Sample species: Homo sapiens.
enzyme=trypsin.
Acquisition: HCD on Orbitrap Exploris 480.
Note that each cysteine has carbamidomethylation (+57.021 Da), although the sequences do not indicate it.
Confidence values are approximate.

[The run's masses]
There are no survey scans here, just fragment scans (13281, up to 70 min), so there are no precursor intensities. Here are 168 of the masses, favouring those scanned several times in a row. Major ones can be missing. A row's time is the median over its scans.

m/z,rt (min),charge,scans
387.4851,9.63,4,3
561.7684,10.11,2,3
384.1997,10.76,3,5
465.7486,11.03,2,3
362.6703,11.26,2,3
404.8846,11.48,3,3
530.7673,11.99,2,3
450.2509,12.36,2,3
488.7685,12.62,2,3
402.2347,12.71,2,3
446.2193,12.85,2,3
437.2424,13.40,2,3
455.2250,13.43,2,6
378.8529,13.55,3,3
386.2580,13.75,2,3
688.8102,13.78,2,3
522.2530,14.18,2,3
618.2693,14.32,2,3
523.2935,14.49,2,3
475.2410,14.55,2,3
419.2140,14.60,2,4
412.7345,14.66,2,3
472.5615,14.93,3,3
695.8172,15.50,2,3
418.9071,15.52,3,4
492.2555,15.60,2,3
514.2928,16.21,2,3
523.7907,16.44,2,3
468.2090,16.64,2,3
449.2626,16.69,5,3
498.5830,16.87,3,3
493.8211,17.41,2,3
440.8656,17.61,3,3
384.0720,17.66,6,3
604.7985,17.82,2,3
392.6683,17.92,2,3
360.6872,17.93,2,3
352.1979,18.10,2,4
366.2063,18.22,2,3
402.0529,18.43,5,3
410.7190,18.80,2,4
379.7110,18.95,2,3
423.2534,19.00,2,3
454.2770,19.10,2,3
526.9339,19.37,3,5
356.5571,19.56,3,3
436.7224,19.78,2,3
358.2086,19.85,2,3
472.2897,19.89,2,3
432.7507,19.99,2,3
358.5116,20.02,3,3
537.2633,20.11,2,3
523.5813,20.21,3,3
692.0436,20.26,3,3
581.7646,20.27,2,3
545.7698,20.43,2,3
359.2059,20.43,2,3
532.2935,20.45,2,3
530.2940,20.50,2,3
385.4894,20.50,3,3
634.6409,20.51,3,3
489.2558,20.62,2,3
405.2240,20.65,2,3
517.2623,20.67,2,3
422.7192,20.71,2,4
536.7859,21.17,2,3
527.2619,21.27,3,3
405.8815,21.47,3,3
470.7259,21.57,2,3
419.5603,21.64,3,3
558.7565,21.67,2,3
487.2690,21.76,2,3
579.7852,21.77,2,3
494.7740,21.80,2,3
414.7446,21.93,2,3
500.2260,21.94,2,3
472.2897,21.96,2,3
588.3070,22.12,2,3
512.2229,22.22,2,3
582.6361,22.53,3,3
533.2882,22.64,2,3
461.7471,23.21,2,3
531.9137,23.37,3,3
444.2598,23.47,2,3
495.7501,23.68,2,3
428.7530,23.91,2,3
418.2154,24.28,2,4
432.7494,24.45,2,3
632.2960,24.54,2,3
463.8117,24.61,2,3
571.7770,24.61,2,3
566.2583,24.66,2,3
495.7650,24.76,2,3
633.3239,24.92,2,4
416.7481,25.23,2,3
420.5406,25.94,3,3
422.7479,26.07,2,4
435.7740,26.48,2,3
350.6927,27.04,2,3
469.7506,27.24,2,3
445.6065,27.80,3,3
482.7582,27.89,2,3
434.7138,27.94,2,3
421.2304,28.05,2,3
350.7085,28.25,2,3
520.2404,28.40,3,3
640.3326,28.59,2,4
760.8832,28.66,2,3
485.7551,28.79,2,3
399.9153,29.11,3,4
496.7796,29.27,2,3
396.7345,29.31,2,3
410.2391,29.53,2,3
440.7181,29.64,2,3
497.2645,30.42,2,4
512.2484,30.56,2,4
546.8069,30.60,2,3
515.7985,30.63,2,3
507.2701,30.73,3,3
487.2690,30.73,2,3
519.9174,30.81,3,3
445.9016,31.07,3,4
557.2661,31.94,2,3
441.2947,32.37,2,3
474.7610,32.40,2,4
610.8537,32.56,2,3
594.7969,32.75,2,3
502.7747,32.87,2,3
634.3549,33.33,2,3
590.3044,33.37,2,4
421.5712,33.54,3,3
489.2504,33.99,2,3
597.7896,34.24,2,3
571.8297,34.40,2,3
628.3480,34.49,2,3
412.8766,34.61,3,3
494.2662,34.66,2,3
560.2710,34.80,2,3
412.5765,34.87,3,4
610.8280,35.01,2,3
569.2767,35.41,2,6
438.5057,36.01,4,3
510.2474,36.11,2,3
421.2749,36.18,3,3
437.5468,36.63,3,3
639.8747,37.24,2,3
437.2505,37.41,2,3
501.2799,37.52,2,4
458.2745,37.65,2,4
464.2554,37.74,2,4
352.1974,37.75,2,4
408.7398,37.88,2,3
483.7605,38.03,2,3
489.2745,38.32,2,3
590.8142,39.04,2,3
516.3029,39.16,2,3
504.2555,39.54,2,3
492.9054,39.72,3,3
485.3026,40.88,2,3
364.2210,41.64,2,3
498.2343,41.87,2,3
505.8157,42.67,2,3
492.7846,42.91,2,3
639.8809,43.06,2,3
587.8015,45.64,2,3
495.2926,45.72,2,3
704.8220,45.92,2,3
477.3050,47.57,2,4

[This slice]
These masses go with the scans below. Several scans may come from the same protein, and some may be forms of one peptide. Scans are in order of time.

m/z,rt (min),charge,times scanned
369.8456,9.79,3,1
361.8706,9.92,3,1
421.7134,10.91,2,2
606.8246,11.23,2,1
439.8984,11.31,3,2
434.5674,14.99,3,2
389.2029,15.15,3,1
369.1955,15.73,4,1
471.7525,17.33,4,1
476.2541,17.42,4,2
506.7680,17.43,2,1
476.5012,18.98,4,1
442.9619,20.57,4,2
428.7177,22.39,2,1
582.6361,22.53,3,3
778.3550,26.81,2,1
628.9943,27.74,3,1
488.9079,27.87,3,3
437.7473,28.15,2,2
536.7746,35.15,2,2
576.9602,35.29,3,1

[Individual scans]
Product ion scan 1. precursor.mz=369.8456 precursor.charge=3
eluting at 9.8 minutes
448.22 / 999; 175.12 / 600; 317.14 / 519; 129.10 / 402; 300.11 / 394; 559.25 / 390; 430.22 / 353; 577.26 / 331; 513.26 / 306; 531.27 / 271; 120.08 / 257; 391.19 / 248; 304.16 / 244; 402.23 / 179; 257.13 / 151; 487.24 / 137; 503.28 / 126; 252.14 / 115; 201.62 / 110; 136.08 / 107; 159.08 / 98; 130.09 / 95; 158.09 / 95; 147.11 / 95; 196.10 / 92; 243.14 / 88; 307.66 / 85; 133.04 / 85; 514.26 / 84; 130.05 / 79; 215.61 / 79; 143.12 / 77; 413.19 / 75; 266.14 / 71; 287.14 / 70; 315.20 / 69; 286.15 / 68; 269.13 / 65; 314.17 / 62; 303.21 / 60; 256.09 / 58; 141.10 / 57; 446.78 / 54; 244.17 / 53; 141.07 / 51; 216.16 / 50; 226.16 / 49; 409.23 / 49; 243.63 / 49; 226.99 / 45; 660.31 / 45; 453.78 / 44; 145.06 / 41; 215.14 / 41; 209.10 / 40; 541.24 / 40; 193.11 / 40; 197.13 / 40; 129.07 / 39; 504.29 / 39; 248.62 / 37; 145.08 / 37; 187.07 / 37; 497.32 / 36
Shortlist:
  CRLTEGSER	0.99
Protein: Histone acetyltransferase KAT6A (KAT6A, Q92794)
Ions assigned:
ion	m/z
a(1)+	133.04
internal GS	145.06
y(1)-NH3+	158.09
b(2)++	159.08
y(1)+	175.12
internal EG	187.07
y(3)++	196.10
internal LT-H2O	197.13
internal LT	215.14
y(4)-H2O++	215.61
b(4)-H2O++	257.13
b(4)++	266.14
y(2)-H2O+	286.15
y(2)-NH3+	287.14
b(2)-NH3+	300.11
y(2)+	304.16
b(2)+	317.14
y(3)+	391.19
a(3)+	402.23
b(3)-NH3+	413.19
b(3)+	430.22
y(4)+	448.22
a(4)+	503.28
b(4)-H2O+	513.26
b(4)+	531.27
y(5)-H2O+	559.25
y(5)+	577.26
b(5)+	660.31

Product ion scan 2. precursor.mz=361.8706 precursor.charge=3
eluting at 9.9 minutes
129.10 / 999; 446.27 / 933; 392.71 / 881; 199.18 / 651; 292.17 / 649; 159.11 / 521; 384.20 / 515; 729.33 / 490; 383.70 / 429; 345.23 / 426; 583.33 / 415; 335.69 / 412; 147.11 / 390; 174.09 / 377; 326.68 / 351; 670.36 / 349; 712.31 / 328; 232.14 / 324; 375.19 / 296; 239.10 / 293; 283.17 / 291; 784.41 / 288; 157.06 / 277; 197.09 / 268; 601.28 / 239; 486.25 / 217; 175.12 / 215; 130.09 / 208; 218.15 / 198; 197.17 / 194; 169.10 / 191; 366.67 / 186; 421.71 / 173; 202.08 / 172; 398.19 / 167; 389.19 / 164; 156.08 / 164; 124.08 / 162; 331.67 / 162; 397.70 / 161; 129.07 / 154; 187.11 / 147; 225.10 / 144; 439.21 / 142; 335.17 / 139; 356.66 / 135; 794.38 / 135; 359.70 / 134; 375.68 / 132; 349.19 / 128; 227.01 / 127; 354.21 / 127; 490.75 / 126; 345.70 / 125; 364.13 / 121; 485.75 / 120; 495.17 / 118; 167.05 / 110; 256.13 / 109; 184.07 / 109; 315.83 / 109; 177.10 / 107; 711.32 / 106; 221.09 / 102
Shortlist:
  KLIQDHMAK	0.99
Protein: Histone acetyltransferase KAT6A (KAT6A, Q92794)
Ions assigned:
ion	m/z
y(1)-H2O+	129.10
y(1)-NH3+	130.09
y(1)+	147.11
y(2)+	218.15
y(3)+	349.19
y(6)-NH3++	356.66
b(6)-NH3++	359.70
y(7)++	421.71
y(4)+	486.25
y(5)+	601.28
y(6)-H2O+	711.32
y(6)-NH3+	712.31
y(6)+	729.33

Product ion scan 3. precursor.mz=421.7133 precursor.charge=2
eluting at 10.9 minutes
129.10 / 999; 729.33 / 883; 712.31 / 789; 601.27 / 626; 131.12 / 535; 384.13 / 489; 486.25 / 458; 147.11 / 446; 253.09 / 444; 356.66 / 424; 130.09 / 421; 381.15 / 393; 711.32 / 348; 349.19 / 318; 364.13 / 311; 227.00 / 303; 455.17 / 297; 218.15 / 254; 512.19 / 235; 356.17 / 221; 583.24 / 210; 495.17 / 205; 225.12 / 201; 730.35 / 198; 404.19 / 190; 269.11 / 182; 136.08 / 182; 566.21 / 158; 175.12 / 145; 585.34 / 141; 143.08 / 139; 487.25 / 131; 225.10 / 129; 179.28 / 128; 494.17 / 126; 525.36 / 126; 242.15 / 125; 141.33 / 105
Compared with scan 2, this peptide measures about 241.18 Da lighter. The peaks in common include that scan's y(1)+, y(2)+, y(3)+, y(4)+, y(5)+ and y(6)+.
Shortlist:
  IQDHMAK	0.99
Protein: Histone acetyltransferase KAT6A (KAT6A, Q92794)
Ions assigned:
ion	m/z
y(1)-H2O+	129.10
y(1)-NH3+	130.09
y(1)+	147.11
y(2)+	218.15
internal DH-CO	225.10
b(2)-NH3+	225.12
b(2)+	242.15
internal DH	253.09
internal HM	269.11
y(3)+	349.19
y(6)-H2O++	356.17
y(6)-NH3++	356.66
internal QDH	381.15
internal DHM	384.13
internal DHMA	455.17
y(4)+	486.25
internal QDHM	512.19
y(5)+	601.27
y(6)-H2O+	711.32
y(6)-NH3+	712.31
y(6)+	729.33

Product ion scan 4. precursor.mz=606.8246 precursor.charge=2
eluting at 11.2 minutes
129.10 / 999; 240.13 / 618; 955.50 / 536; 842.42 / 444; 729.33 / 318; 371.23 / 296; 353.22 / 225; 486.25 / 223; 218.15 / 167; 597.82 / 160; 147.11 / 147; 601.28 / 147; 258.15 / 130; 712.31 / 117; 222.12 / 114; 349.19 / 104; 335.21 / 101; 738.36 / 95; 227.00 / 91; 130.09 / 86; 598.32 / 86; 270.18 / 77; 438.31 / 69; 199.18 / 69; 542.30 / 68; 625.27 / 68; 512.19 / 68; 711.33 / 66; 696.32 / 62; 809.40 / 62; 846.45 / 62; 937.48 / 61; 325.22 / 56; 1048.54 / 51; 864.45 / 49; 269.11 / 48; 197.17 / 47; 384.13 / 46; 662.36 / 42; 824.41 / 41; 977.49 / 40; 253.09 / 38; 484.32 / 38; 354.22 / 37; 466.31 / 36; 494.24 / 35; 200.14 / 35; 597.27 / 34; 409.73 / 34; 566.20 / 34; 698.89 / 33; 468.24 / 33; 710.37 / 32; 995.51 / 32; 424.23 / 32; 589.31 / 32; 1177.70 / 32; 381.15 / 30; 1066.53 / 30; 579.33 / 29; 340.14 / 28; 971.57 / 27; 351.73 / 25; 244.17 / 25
Relative to scan 2, this peptide measures about 129.04 Da heavier. The peaks in common include scan 2's y(1)+, y(2)+, y(3)+, y(4)+, y(5)+ and y(6)+.
Shortlist:
  EKLIQDHMAK	0.99
Protein: Histone acetyltransferase KAT6A (KAT6A, Q92794)
Ions assigned:
ion	m/z
y(1)-H2O+	129.10
y(1)-NH3+	130.09
y(1)+	147.11
y(2)-H2O+	200.14
y(2)+	218.15
b(2)-H2O+	240.13
internal DH	253.09
b(2)+	258.15
internal HM	269.11
internal HMA	340.14
y(3)+	349.19
b(3)-H2O+	353.22
b(3)+	371.23
internal QDH	381.15
internal DHM	384.13
b(4)-H2O+	466.31
y(4)-H2O+	468.24
b(4)+	484.32
y(4)+	486.25
internal IQDH	494.24
y(9)++	542.30
precursor-H2O++	597.82
precursor-NH3++	598.32
y(5)+	601.28
b(6)-NH3+	710.37
y(6)-H2O+	711.33
y(6)-NH3+	712.31
y(6)+	729.33
y(7)-H2O+	824.41
y(7)+	842.42
b(7)-H2O+	846.45
b(7)+	864.45
y(8)+	955.50
b(8)-H2O+	977.49
b(8)+	995.51
b(9)-H2O+	1048.54
b(9)+	1066.53

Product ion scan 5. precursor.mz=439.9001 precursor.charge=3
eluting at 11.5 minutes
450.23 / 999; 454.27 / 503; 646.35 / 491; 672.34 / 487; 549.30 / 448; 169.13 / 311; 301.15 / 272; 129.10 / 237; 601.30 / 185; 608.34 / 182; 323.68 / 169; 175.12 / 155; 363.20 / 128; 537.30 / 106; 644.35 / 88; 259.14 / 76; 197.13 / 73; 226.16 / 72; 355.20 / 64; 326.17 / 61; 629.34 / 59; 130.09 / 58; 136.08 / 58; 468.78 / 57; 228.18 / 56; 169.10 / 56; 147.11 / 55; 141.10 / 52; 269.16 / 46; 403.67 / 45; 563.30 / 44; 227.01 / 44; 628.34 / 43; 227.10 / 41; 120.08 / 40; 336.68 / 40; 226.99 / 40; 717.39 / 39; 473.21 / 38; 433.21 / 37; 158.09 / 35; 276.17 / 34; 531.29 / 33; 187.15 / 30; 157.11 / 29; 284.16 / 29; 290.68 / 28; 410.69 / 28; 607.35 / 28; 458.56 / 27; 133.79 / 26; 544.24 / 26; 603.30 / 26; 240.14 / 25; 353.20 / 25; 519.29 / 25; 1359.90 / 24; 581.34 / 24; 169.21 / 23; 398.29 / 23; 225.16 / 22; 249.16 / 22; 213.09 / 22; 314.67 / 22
Shortlist:
  KPEVM(ox)APVSSTR	0.99
Protein: Histone acetyltransferase KAT6A (KAT6A, Q92794)
Ions assigned:
ion	m/z
y(1)-H2O+	157.11
y(1)-NH3+	158.09
b(3)-H2O++	169.10
internal PV-CO	169.13
y(1)+	175.12
internal PV	197.13
b(2)+	226.16
internal PE	227.10
y(2)-NH3+	259.14
y(2)+	276.17
internal PVS	284.16
b(5)++	301.15
y(6)-H2O++	314.67
y(6)++	323.68
internal PEV	326.17
b(6)++	336.68
b(3)+	355.20
y(3)+	363.20
y(4)-NH3+	433.21
y(4)+	450.23
b(4)+	454.27
internal PEVM(ox)	473.21
y(5)-H2O+	531.29
b(5)-CH4SO+	537.30
internal PEVM(ox)A	544.24
y(5)+	549.30
b(5)+	601.30
b(6)-CH4SO+	608.34
y(6)-H2O+	628.34
a(6)+	644.35
y(6)+	646.35
b(6)+	672.34
y(7)+	717.39

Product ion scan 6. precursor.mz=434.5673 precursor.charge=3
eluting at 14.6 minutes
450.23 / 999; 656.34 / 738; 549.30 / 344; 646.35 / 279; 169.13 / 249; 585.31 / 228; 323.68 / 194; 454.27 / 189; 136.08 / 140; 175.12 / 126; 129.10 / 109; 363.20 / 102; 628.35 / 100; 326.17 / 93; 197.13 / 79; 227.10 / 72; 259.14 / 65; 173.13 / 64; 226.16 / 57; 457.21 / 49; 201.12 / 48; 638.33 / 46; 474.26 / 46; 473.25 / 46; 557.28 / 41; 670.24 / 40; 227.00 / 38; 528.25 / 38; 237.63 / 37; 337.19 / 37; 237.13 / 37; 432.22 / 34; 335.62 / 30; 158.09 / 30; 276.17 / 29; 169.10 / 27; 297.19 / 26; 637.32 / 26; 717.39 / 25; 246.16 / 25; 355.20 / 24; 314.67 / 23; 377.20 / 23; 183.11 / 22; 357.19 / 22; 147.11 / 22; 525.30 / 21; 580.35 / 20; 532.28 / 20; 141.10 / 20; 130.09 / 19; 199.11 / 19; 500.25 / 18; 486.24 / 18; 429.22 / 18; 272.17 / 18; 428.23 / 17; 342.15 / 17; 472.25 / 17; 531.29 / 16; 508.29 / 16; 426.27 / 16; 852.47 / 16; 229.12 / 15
Compared with scan 5, this peptide measures about 16.00 Da lighter. Recurring here: that scan's y(1)+, y(2)+, y(3)+, y(4)+, y(5)+, y(6)+, y(6)++ and y(7)+. Moved by the same mass: that scan's b(5)+ to 585.31, b(6)+ to 656.34.
Shortlist:
  KPEVMAPVSSTR	0.99
Protein: Histone acetyltransferase KAT6A (KAT6A, Q92794)
Ions assigned:
ion	m/z
y(1)-NH3+	158.09
b(3)-H2O++	169.10
internal PV-CO	169.13
y(1)+	175.12
internal PV	197.13
internal PE-CO	199.11
internal EV-CO	201.12
b(2)+	226.16
internal PE	227.10
internal EV	229.12
y(2)-NH3+	259.14
y(2)+	276.17
y(6)-H2O++	314.67
y(6)++	323.68
internal PEV	326.17
b(3)-H2O+	337.19
b(3)+	355.20
y(3)+	363.20
b(7)++	377.20
a(4)+	426.27
y(4)-H2O+	432.22
y(4)+	450.23
b(4)+	454.27
internal PEVM	457.21
y(9)++	474.26
internal PEVMA	528.25
y(5)-H2O+	531.29
y(5)+	549.30
b(5)+	585.31
y(6)-H2O+	628.35
b(6)-H2O+	638.33
y(6)+	646.35
b(6)+	656.34
y(7)+	717.39
b(8)+	852.47

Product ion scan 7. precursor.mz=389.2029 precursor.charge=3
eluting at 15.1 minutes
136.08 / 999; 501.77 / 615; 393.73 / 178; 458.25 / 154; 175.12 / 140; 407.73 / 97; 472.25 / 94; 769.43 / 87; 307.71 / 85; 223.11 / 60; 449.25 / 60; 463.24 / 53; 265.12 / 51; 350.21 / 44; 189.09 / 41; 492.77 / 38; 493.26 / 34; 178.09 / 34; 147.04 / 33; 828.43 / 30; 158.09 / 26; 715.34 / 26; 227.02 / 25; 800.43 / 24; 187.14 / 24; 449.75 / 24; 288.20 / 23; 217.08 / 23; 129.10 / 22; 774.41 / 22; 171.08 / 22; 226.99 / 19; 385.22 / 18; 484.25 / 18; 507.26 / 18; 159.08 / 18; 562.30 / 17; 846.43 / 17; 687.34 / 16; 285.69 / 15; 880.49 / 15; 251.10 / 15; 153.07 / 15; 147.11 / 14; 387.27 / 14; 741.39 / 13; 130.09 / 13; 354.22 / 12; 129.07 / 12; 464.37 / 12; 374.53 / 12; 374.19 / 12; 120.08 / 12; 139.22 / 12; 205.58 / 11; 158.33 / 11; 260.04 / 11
Shortlist:
  YSEGDRAVLR	0.99
Protein: Histone acetyltransferase KAT6A (KAT6A, Q92794)
Ions assigned:
ion	m/z
Imm-Y	136.08
y(1)-NH3+	158.09
y(1)+	175.12
internal SE-CO	189.09
internal SE	217.08
a(2)+	223.11
b(2)+	251.10
y(2)+	288.20
y(5)++	307.71
y(7)-NH3++	385.22
y(3)+	387.27
y(7)++	393.73
y(8)-H2O++	449.25
y(8)-NH3++	449.75
y(8)++	458.25
y(9)-H2O++	492.77
y(9)-NH3++	493.26
y(9)++	501.77
y(7)-NH3+	769.43

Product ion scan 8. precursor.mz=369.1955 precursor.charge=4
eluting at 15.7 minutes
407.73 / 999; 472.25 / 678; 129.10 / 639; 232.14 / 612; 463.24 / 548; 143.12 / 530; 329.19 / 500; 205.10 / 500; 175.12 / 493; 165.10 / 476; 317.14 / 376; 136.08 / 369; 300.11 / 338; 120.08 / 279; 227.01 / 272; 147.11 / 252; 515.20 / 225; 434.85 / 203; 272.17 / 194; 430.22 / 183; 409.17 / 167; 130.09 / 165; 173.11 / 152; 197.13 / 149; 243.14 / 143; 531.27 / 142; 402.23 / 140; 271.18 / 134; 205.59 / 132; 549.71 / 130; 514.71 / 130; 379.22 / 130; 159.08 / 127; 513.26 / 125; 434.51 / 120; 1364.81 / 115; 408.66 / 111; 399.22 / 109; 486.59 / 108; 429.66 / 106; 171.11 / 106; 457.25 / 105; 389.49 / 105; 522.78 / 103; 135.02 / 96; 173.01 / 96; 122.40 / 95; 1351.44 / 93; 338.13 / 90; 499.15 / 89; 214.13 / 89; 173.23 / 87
Compared with scan 1, the neutral mass is about 366.24 Da heavier. The peaks in common include that scan's b(2)+, b(2)++, b(3)+, b(4)+ and y(1)+. Shifted by that mass, divided by the ion's charge: that scan's y(3)++ to 379.22 (y(6)++ here).
Shortlist:
  CRLTEGSERLPR	0.99
Protein: Histone acetyltransferase KAT6A (KAT6A, Q92794)
Ions assigned:
ion	m/z
b(2)++	159.08
y(1)+	175.12
y(4)++	271.18
y(2)+	272.17
b(2)-NH3+	300.11
b(2)+	317.14
y(6)++	379.22
y(7)-NH3++	399.22
a(3)+	402.23
y(7)++	407.73
b(3)+	430.22
y(8)-H2O++	463.24
y(8)++	472.25
b(4)-H2O+	513.26
y(9)++	522.78
b(4)+	531.27

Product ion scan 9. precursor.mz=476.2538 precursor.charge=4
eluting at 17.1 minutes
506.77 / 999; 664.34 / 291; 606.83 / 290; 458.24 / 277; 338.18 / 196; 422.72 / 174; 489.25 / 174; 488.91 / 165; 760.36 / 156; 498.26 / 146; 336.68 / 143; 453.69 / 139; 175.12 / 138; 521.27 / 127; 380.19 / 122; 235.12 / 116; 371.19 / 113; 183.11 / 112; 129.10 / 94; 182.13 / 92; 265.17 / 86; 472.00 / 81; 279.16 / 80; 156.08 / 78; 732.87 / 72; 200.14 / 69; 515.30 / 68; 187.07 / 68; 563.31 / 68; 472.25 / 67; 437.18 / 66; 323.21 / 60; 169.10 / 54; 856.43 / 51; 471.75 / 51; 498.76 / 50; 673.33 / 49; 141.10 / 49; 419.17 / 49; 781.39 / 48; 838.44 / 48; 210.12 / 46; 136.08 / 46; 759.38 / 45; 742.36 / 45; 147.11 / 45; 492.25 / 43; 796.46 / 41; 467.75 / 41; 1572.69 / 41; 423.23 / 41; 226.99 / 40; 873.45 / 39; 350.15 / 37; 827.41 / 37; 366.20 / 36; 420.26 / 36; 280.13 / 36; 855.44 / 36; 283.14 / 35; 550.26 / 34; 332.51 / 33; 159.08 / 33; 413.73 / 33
Shortlist:
  QVLPHDSLPANSQPSRR	0.99
Protein: Histone acetyltransferase KAT6A (KAT6A, Q92794)
Ions assigned:
ion	m/z
internal PA-CO	141.10
internal PA	169.10
y(1)+	175.12
a(2)+	200.14
b(2)-H2O+	210.12
internal PH	235.12
b(5)-H2O++	279.16
internal PAN	283.14
b(3)-H2O+	323.21
b(6)-H2O++	336.68
y(9)+++	338.18
internal PHD	350.15
b(7)-H2O++	380.19
b(4)-H2O+	420.26
y(7)++	422.72
internal PHDS	437.18
y(8)++	458.24
precursor-H2O++++	471.75
precursor-NH3++++	472.00
precursor-NH3++++ isotope	472.25
y(13)+++	488.91
y(13)+++ isotope	489.25
y(9)++	506.77
y(4)+	515.30
y(14)+++	521.27
internal PHDSL	550.26
y(10)++	563.31
y(11)++	606.83
y(12)++	664.34
b(6)-NH3+	673.33
y(13)++	732.87
b(7)-H2O+	759.38
b(7)-NH3+	760.36
y(14)++	781.39
y(7)-NH3+	827.41
b(16)-H2O++	855.44
b(8)-NH3+	873.45

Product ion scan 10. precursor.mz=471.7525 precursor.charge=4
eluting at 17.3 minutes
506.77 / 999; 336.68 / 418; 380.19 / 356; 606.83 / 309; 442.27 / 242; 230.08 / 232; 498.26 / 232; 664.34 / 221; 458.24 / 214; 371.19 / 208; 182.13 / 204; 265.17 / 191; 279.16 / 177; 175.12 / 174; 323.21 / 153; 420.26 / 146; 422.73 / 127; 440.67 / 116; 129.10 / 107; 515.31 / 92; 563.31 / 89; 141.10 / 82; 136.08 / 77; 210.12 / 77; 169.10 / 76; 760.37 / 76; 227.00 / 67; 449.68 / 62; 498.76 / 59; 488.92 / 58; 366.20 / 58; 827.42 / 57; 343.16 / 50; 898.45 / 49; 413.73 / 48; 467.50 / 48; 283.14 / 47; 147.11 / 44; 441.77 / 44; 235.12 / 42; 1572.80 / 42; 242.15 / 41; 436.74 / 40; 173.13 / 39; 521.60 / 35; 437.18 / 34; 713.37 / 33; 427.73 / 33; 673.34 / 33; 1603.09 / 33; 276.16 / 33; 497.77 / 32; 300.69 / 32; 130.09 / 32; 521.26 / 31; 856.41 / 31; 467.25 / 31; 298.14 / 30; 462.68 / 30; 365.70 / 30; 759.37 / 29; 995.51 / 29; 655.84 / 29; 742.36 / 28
Shortlist: no confident match

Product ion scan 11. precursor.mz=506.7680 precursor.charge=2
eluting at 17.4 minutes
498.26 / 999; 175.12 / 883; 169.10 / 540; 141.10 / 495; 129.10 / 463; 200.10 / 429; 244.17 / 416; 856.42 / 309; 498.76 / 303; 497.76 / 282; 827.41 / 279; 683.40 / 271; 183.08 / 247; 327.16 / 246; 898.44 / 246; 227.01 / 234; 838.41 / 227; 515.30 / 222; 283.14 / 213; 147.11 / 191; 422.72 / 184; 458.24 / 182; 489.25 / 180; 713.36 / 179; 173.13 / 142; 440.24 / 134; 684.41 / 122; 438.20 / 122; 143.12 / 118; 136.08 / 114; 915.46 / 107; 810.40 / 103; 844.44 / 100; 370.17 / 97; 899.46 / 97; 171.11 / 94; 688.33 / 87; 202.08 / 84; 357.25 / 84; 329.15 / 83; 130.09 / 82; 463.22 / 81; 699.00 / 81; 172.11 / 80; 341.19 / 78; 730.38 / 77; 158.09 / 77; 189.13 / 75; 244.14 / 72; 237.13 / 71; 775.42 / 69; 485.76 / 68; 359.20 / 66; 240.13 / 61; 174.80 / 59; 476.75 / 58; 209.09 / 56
Relative to scan 9, this peptide measures about 889.46 Da lighter. Recurring here: scan 9's y(1)+, y(4)+, y(7)++ and y(8)++.
Shortlist:
  PANSQPSRR	0.99
Protein: Histone acetyltransferase KAT6A (KAT6A, Q92794)
Ions assigned:
ion	m/z
a(2)+	141.10
y(1)-NH3+	158.09
b(2)+	169.10
y(1)+	175.12
internal NS	202.08
internal SR	244.14
b(3)+	283.14
internal PSR	341.19
b(4)+	370.17
y(7)++	422.72
y(8)++	458.24
precursor-H2O++	497.76
y(4)+	515.30
y(6)-NH3+	713.36
y(6)+	730.38
y(7)-NH3+	827.41
b(8)+	838.41
y(7)+	844.44
y(8)-NH3+	898.44
y(8)+	915.46

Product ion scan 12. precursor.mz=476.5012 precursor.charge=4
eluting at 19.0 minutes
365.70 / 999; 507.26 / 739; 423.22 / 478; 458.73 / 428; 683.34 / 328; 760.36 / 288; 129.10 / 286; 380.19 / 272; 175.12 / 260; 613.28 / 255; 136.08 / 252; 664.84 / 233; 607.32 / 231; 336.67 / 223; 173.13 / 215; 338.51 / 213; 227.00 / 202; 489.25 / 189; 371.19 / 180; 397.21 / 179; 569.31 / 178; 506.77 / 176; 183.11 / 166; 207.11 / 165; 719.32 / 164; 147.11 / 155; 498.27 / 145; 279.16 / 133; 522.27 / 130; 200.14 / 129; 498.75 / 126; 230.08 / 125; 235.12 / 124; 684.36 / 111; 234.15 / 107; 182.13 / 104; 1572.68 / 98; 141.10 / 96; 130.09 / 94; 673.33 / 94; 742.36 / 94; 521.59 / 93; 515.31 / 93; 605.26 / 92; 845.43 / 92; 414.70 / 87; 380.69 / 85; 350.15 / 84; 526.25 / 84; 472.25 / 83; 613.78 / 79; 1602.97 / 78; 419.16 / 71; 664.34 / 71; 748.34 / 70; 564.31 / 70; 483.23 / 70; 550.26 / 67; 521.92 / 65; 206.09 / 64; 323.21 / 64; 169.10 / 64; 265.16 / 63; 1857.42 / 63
Relative to scan 9, this peptide measures about 0.99 Da heavier. Shared peaks include scan 9's y(1)+ and y(4)+. Moved by the same mass, divided by the ion's charge: scan 9's y(7)++ to 423.22, y(8)++ to 458.73, y(9)++ to 507.26, y(9)+++ to 338.51, y(11)++ to 607.32.
Shortlist:
  QVLPHDSLPAN(deam)SQPSRR	0.98
Protein: Histone acetyltransferase KAT6A (KAT6A, Q92794)
Ions assigned:
ion	m/z
internal PA-CO	141.10
internal PA	169.10
y(1)+	175.12
a(2)+	200.14
internal PH	235.12
b(5)-H2O++	279.16
b(3)-H2O+	323.21
b(6)-H2O++	336.67
y(9)+++	338.51
internal PHD	350.15
y(6)++	365.70
b(7)-H2O++	380.19
internal LPAN(deam)	397.21
y(7)-NH3++	414.70
y(7)++	423.22
y(8)++	458.73
y(13)+++	489.25
y(9)-NH3++	498.75
y(9)++	507.26
y(4)+	515.31
y(14)+++	521.59
internal PHDSL	550.26
y(11)++	607.32
y(12)++	664.84
b(6)-NH3+	673.33
b(7)-NH3+	760.36

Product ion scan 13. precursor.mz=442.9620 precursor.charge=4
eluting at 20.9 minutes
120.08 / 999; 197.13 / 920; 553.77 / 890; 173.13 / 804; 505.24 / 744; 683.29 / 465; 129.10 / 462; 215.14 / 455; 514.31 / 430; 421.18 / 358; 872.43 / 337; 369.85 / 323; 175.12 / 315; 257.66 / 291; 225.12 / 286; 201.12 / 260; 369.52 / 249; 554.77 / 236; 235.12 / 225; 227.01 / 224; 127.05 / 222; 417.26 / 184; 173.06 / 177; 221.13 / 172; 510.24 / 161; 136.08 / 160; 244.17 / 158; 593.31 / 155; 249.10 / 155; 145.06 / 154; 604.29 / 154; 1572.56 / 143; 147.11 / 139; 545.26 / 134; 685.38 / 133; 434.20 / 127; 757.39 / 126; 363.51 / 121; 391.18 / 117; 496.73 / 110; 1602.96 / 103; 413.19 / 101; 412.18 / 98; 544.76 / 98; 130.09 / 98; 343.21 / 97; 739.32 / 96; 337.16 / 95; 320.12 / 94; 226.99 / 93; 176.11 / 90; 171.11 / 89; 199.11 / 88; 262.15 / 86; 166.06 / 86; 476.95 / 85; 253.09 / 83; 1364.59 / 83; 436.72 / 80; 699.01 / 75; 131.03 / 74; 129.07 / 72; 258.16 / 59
Shortlist:
  ELGDFTPHDNEPGKGR	0.99
Protein: PAX3- and PAX7-binding protein 1 (PAXBP1, Q9Y5B6)
Ions assigned:
ion	m/z
Imm-F	120.08
internal GD-CO	145.06
internal LG	171.11
internal GD	173.06
y(1)+	175.12
internal TP	199.11
a(2)+	215.14
b(2)-H2O+	225.12
internal HD	253.09
y(5)++	257.66
internal GDF	320.12
y(9)+++	337.16
y(3)-NH3+	343.21
y(10)+++	369.52
y(10)+++ isotope	369.85
y(4)+	417.26
y(8)++	436.72
y(9)-NH3++	496.73
y(9)++	505.24
y(5)+	514.31
y(10)-H2O++	544.76
y(10)-NH3++	545.26
y(10)++	553.77
y(11)++	604.29
y(7)+	757.39
y(8)+	872.43

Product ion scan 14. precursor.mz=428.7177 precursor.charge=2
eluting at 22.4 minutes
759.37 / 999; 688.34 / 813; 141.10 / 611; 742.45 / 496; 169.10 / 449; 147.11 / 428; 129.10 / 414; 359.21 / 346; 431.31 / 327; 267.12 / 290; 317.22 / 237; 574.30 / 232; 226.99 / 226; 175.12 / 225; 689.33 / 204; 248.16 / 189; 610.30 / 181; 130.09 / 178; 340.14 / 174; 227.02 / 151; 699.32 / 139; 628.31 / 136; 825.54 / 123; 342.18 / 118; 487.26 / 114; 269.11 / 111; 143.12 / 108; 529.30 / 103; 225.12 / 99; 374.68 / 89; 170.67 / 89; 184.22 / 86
Relative to scan 11, the neutral mass is about 156.10 Da lighter. The peaks in common include that scan's b(2)+ and y(1)+. Moved by the same mass: scan 11's y(4)+ to 359.21 (y(3)+ here), y(6)+ to 574.30 (y(5)+ here), y(7)+ to 688.34 (y(6)+ here), y(8)+ to 759.37 (y(7)+ here).
Shortlist:
  PANSQPSR	0.99
Protein: Histone acetyltransferase KAT6A (KAT6A, Q92794)
Ions assigned:
ion	m/z
a(2)+	141.10
b(2)+	169.10
y(1)+	175.12
y(3)-NH3+	342.18
y(3)+	359.21
y(4)+	487.26
y(5)+	574.30
y(6)+	688.34
y(7)+	759.37

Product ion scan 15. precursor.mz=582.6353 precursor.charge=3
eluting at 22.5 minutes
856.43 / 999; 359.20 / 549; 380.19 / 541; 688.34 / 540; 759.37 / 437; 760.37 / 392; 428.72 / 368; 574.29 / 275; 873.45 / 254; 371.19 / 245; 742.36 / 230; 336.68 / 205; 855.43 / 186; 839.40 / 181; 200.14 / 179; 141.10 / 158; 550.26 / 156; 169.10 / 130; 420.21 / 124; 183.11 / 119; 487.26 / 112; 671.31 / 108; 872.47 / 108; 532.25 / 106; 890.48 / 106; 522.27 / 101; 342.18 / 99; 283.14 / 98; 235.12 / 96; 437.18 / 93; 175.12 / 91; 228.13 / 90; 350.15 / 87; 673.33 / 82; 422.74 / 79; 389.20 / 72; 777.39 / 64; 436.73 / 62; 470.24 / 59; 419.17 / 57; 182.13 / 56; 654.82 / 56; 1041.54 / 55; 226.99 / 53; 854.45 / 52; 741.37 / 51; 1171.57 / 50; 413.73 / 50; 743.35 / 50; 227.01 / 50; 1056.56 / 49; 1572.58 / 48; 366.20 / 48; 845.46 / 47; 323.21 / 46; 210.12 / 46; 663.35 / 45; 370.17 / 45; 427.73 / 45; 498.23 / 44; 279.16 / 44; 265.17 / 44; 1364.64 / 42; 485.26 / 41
Against scan 9, the neutral mass is about 156.10 Da lighter. The peaks in common include that scan's y(1)+. Moved by the same mass, divided by the ion's charge: scan 9's y(4)+ to 359.20 (y(3)+ here), y(8)++ to 380.19 (y(7)++ here), y(9)++ to 428.72 (y(8)++ here), y(10)++ to 485.26 (y(9)++ here), y(13)++ to 654.82 (y(12)++ here).
Shortlist:
  QVLPHDSLPANSQPSR	0.99
Protein: Histone acetyltransferase KAT6A (KAT6A, Q92794)
Ions assigned:
ion	m/z
internal PA-CO	141.10
internal PA	169.10
y(1)+	175.12
a(2)+	200.14
b(2)-H2O+	210.12
b(2)+	228.13
internal PH	235.12
b(5)-H2O++	279.16
internal PAN	283.14
b(3)-H2O+	323.21
b(6)-H2O++	336.68
y(3)-NH3+	342.18
internal PHD	350.15
y(3)+	359.20
internal PANS	370.17
y(7)-H2O++	371.19
y(7)++	380.19
b(7)++	389.20
y(8)-NH3++	420.21
y(8)++	428.72
b(8)-H2O++	436.73
internal PHDS	437.18
y(4)-NH3+	470.24
y(9)++	485.26
y(4)+	487.26
internal PANSQ	498.23
internal PHDSL	550.26
y(5)+	574.29
y(12)++	654.82
y(6)-NH3+	671.31
b(6)-NH3+	673.33
y(6)+	688.34
y(7)-H2O+	741.37
y(7)-NH3+	742.36
y(7)+	759.37
b(7)-NH3+	760.37
b(7)+	777.39
y(8)-NH3+	839.40
y(8)+	856.43
b(8)-H2O+	872.47
b(8)-NH3+	873.45
b(8)+	890.48
b(10)-NH3+	1041.54
y(11)+	1171.57

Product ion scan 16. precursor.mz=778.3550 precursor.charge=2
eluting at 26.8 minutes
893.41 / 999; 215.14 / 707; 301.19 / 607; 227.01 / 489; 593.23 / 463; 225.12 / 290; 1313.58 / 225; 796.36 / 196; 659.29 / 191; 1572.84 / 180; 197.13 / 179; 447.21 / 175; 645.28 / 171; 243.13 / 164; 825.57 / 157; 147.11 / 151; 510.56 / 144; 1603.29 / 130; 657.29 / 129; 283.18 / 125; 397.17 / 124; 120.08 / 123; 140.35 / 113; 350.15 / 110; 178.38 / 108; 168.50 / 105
Relative to scan 13, this peptide measures about 213.12 Da lighter. Moved by the same mass, divided by the ion's charge: that scan's y(5)+ to 301.19 (y(3)+ here), y(8)+ to 659.29 (y(6)+ here), y(10)++ to 447.21 (y(8)++ here).
Shortlist:
  ELGDFTPHDNEPGK	0.90
Protein: PAX3- and PAX7-binding protein 1 (PAXBP1, Q9Y5B6)
Ions assigned:
ion	m/z
Imm-F	120.08
y(1)+	147.11
a(2)+	215.14
b(2)-H2O+	225.12
b(2)+	243.13
y(3)-H2O+	283.18
y(3)+	301.19
internal PHD	350.15
b(4)-H2O+	397.17
y(8)++	447.21
internal PHDNE	593.23
b(6)-H2O+	645.28
y(12)++	657.29
y(6)+	659.29
y(7)+	796.36
y(8)+	893.41
y(12)+	1313.58

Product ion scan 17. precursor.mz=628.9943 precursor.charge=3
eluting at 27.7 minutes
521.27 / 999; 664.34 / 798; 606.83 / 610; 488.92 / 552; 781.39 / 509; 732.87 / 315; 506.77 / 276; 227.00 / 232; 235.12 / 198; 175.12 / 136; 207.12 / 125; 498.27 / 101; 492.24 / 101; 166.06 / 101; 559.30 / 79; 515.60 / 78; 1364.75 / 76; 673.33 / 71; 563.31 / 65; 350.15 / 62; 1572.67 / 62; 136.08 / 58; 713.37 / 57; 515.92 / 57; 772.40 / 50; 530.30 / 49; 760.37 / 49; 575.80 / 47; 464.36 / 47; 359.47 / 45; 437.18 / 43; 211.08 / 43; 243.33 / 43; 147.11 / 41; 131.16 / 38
Compared with scan 9, this peptide measures about 17.03 Da lighter. The peaks in common include scan 9's y(1)+, y(9)++, y(10)++, y(11)++, y(12)++, y(13)++ and y(14)++.
Shortlist:
  (pyro)-QVLPHDSLPANSQPSRR	0.99
Protein: Histone acetyltransferase KAT6A (KAT6A, Q92794)
Ions assigned:
ion	m/z
y(1)+	175.12
internal PH-CO	207.12
internal PH	235.12
internal PHD	350.15
internal PHDS	437.18
y(9)++	506.77
b(10)++	521.27
y(10)++	563.31
y(11)++	606.83
y(12)++	664.34
b(6)+	673.33
y(6)-NH3+	713.37
y(13)++	732.87
b(7)+	760.37
y(14)-H2O++	772.40
y(14)++	781.39

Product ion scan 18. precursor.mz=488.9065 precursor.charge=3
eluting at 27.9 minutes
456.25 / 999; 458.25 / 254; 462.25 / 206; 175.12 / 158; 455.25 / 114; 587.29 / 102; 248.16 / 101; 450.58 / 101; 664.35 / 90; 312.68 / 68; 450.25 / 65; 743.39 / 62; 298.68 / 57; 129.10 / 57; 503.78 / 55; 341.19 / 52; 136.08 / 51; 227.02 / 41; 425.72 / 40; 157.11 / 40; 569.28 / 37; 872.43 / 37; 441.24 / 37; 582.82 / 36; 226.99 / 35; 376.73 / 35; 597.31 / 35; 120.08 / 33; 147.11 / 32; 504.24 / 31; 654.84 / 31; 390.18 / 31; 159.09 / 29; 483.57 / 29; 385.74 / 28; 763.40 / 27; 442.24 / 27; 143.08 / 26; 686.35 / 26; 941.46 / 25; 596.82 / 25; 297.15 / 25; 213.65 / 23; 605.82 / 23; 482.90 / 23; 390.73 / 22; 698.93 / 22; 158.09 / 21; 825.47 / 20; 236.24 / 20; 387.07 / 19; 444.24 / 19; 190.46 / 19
Shortlist:
  RRLS(ph)EGVEPWR	0.99
Protein: Histone acetyltransferase KAT6A (KAT6A, Q92794)
Ions assigned:
ion	m/z
b(2)++	157.11
y(1)-NH3+	158.09
Imm-W	159.09
y(1)+	175.12
b(3)++	213.65
b(4)-H3PO4++	248.16
b(4)++	297.15
b(5)-H3PO4++	312.68
b(6)-H3PO4++	341.19
b(6)++	390.18
b(7)-H3PO4++	390.73
b(8)-H3PO4++	455.25
precursor-H3PO4+++	456.25
y(3)+	458.25
precursor-H2O+++	482.90
b(9)-H3PO4++	503.78
b(8)++	504.24
y(4)-H2O+	569.28
y(4)+	587.29
b(10)-H3PO4++	596.82
y(10)-H3PO4++	605.82
y(5)+	686.35
y(6)+	743.39
y(7)+	872.43
y(8)-H3PO4+	941.46

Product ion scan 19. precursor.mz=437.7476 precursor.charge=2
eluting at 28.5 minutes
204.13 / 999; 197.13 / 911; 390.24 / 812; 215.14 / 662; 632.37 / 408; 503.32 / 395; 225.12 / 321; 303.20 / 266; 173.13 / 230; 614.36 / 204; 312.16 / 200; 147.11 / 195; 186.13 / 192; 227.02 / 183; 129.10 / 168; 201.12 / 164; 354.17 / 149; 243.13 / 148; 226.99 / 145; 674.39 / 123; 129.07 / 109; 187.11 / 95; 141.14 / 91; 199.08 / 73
Shortlist:
  ELEISVGK	0.99
Protein: Histone acetyltransferase KAT6A (KAT6A, Q92794)
Ions assigned:
ion	m/z
y(1)-H2O+	129.10
y(1)+	147.11
internal IS-CO	173.13
y(2)-H2O+	186.13
y(2)-NH3+	187.11
internal IS	201.12
y(2)+	204.13
a(2)+	215.14
b(2)-H2O+	225.12
b(2)+	243.13
y(3)+	303.20
b(3)-H2O+	354.17
y(4)+	390.24
y(5)+	503.32
y(6)-H2O+	614.36
y(6)+	632.37

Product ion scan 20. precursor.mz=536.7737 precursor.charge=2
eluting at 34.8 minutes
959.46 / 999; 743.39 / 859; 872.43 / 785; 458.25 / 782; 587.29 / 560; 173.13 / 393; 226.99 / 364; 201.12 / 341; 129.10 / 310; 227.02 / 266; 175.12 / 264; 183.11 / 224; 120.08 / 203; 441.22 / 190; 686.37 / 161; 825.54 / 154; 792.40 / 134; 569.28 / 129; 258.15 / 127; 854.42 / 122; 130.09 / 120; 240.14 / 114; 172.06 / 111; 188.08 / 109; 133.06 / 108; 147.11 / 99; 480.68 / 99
Relative to scan 18, this peptide measures about 392.16 Da lighter. Shared peaks include that scan's y(1)+, y(3)+, y(4)+, y(6)+ and y(7)+.
Shortlist:
  LSEGVEPWR	0.99
Protein: Histone acetyltransferase KAT6A (KAT6A, Q92794)
Ions assigned:
ion	m/z
a(2)+	173.13
y(1)+	175.12
b(2)-H2O+	183.11
b(2)+	201.12
y(3)-NH3+	441.22
y(3)+	458.25
y(4)-H2O+	569.28
y(4)+	587.29
y(5)+	686.37
y(6)+	743.39
y(7)-H2O+	854.42
y(7)+	872.43
y(8)+	959.46

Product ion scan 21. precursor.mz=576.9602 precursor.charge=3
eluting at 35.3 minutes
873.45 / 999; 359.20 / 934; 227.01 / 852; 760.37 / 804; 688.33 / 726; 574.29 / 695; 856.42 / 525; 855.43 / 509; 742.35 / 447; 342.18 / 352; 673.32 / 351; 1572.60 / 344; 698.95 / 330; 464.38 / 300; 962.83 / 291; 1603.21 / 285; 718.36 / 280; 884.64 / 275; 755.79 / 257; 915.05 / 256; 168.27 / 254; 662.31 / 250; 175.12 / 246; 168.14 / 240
Against scan 15, this peptide measures about 17.03 Da lighter. Recurring here: scan 15's y(1)+, y(3)+, y(5)+, y(6)+ and y(8)+. Moved by the same mass: that scan's b(7)+ to 760.37, b(8)+ to 873.45.
Shortlist:
  (pyro)-QVLPHDSLPANSQPSR	0.90
Protein: Histone acetyltransferase KAT6A (KAT6A, Q92794)
Ions assigned:
ion	m/z
y(1)+	175.12
y(3)-NH3+	342.18
y(3)+	359.20
y(5)+	574.29
b(6)+	673.32
y(6)+	688.33
b(7)-H2O+	742.35
b(7)+	760.37
b(8)-H2O+	855.43
y(8)+	856.42
b(8)+	873.45

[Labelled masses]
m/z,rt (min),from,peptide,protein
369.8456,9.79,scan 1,CRLTEGSER,KAT6A
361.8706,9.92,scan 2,KLIQDHMAK,KAT6A
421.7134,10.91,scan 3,IQDHMAK,KAT6A
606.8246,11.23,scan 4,EKLIQDHMAK,KAT6A
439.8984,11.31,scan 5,KPEVM(ox)APVSSTR,KAT6A
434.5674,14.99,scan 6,KPEVMAPVSSTR,KAT6A
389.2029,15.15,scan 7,YSEGDRAVLR,KAT6A
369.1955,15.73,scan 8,CRLTEGSERLPR,KAT6A
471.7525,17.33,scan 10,not assigned,-
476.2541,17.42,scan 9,QVLPHDSLPANSQPSRR,KAT6A
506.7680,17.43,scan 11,PANSQPSRR,KAT6A
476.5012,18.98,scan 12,QVLPHDSLPAN(deam)SQPSRR,KAT6A
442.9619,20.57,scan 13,ELGDFTPHDNEPGKGR,PAXBP1
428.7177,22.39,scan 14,PANSQPSR,KAT6A
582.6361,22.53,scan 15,QVLPHDSLPANSQPSR,KAT6A
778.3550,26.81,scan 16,ELGDFTPHDNEPGK,PAXBP1
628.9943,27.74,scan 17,(pyro)-QVLPHDSLPANSQPSRR,KAT6A
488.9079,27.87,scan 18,RRLS(ph)EGVEPWR,KAT6A
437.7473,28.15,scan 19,ELEISVGK,KAT6A
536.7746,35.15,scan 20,LSEGVEPWR,KAT6A
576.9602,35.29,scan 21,(pyro)-QVLPHDSLPANSQPSR,KAT6A

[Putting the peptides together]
- Scans 1, 2, 3, 4, 5, 6, 7, 8, 9, 11, 12, 14, 15, 17, 18, 19, 20 and 21: 14 peptides of Histone acetyltransferase KAT6A (KAT6A, Q92794). These scans cover residues 750-759, 808-815, 834-845, 849-865, 938-948, 960-971 and 973-982 of its 2004 residues.
- Scans 13 and 16: 2 peptides of PAX3- and PAX7-binding protein 1 (PAXBP1, Q9Y5B6). These scans cover residues 237-252 of its 917 residues.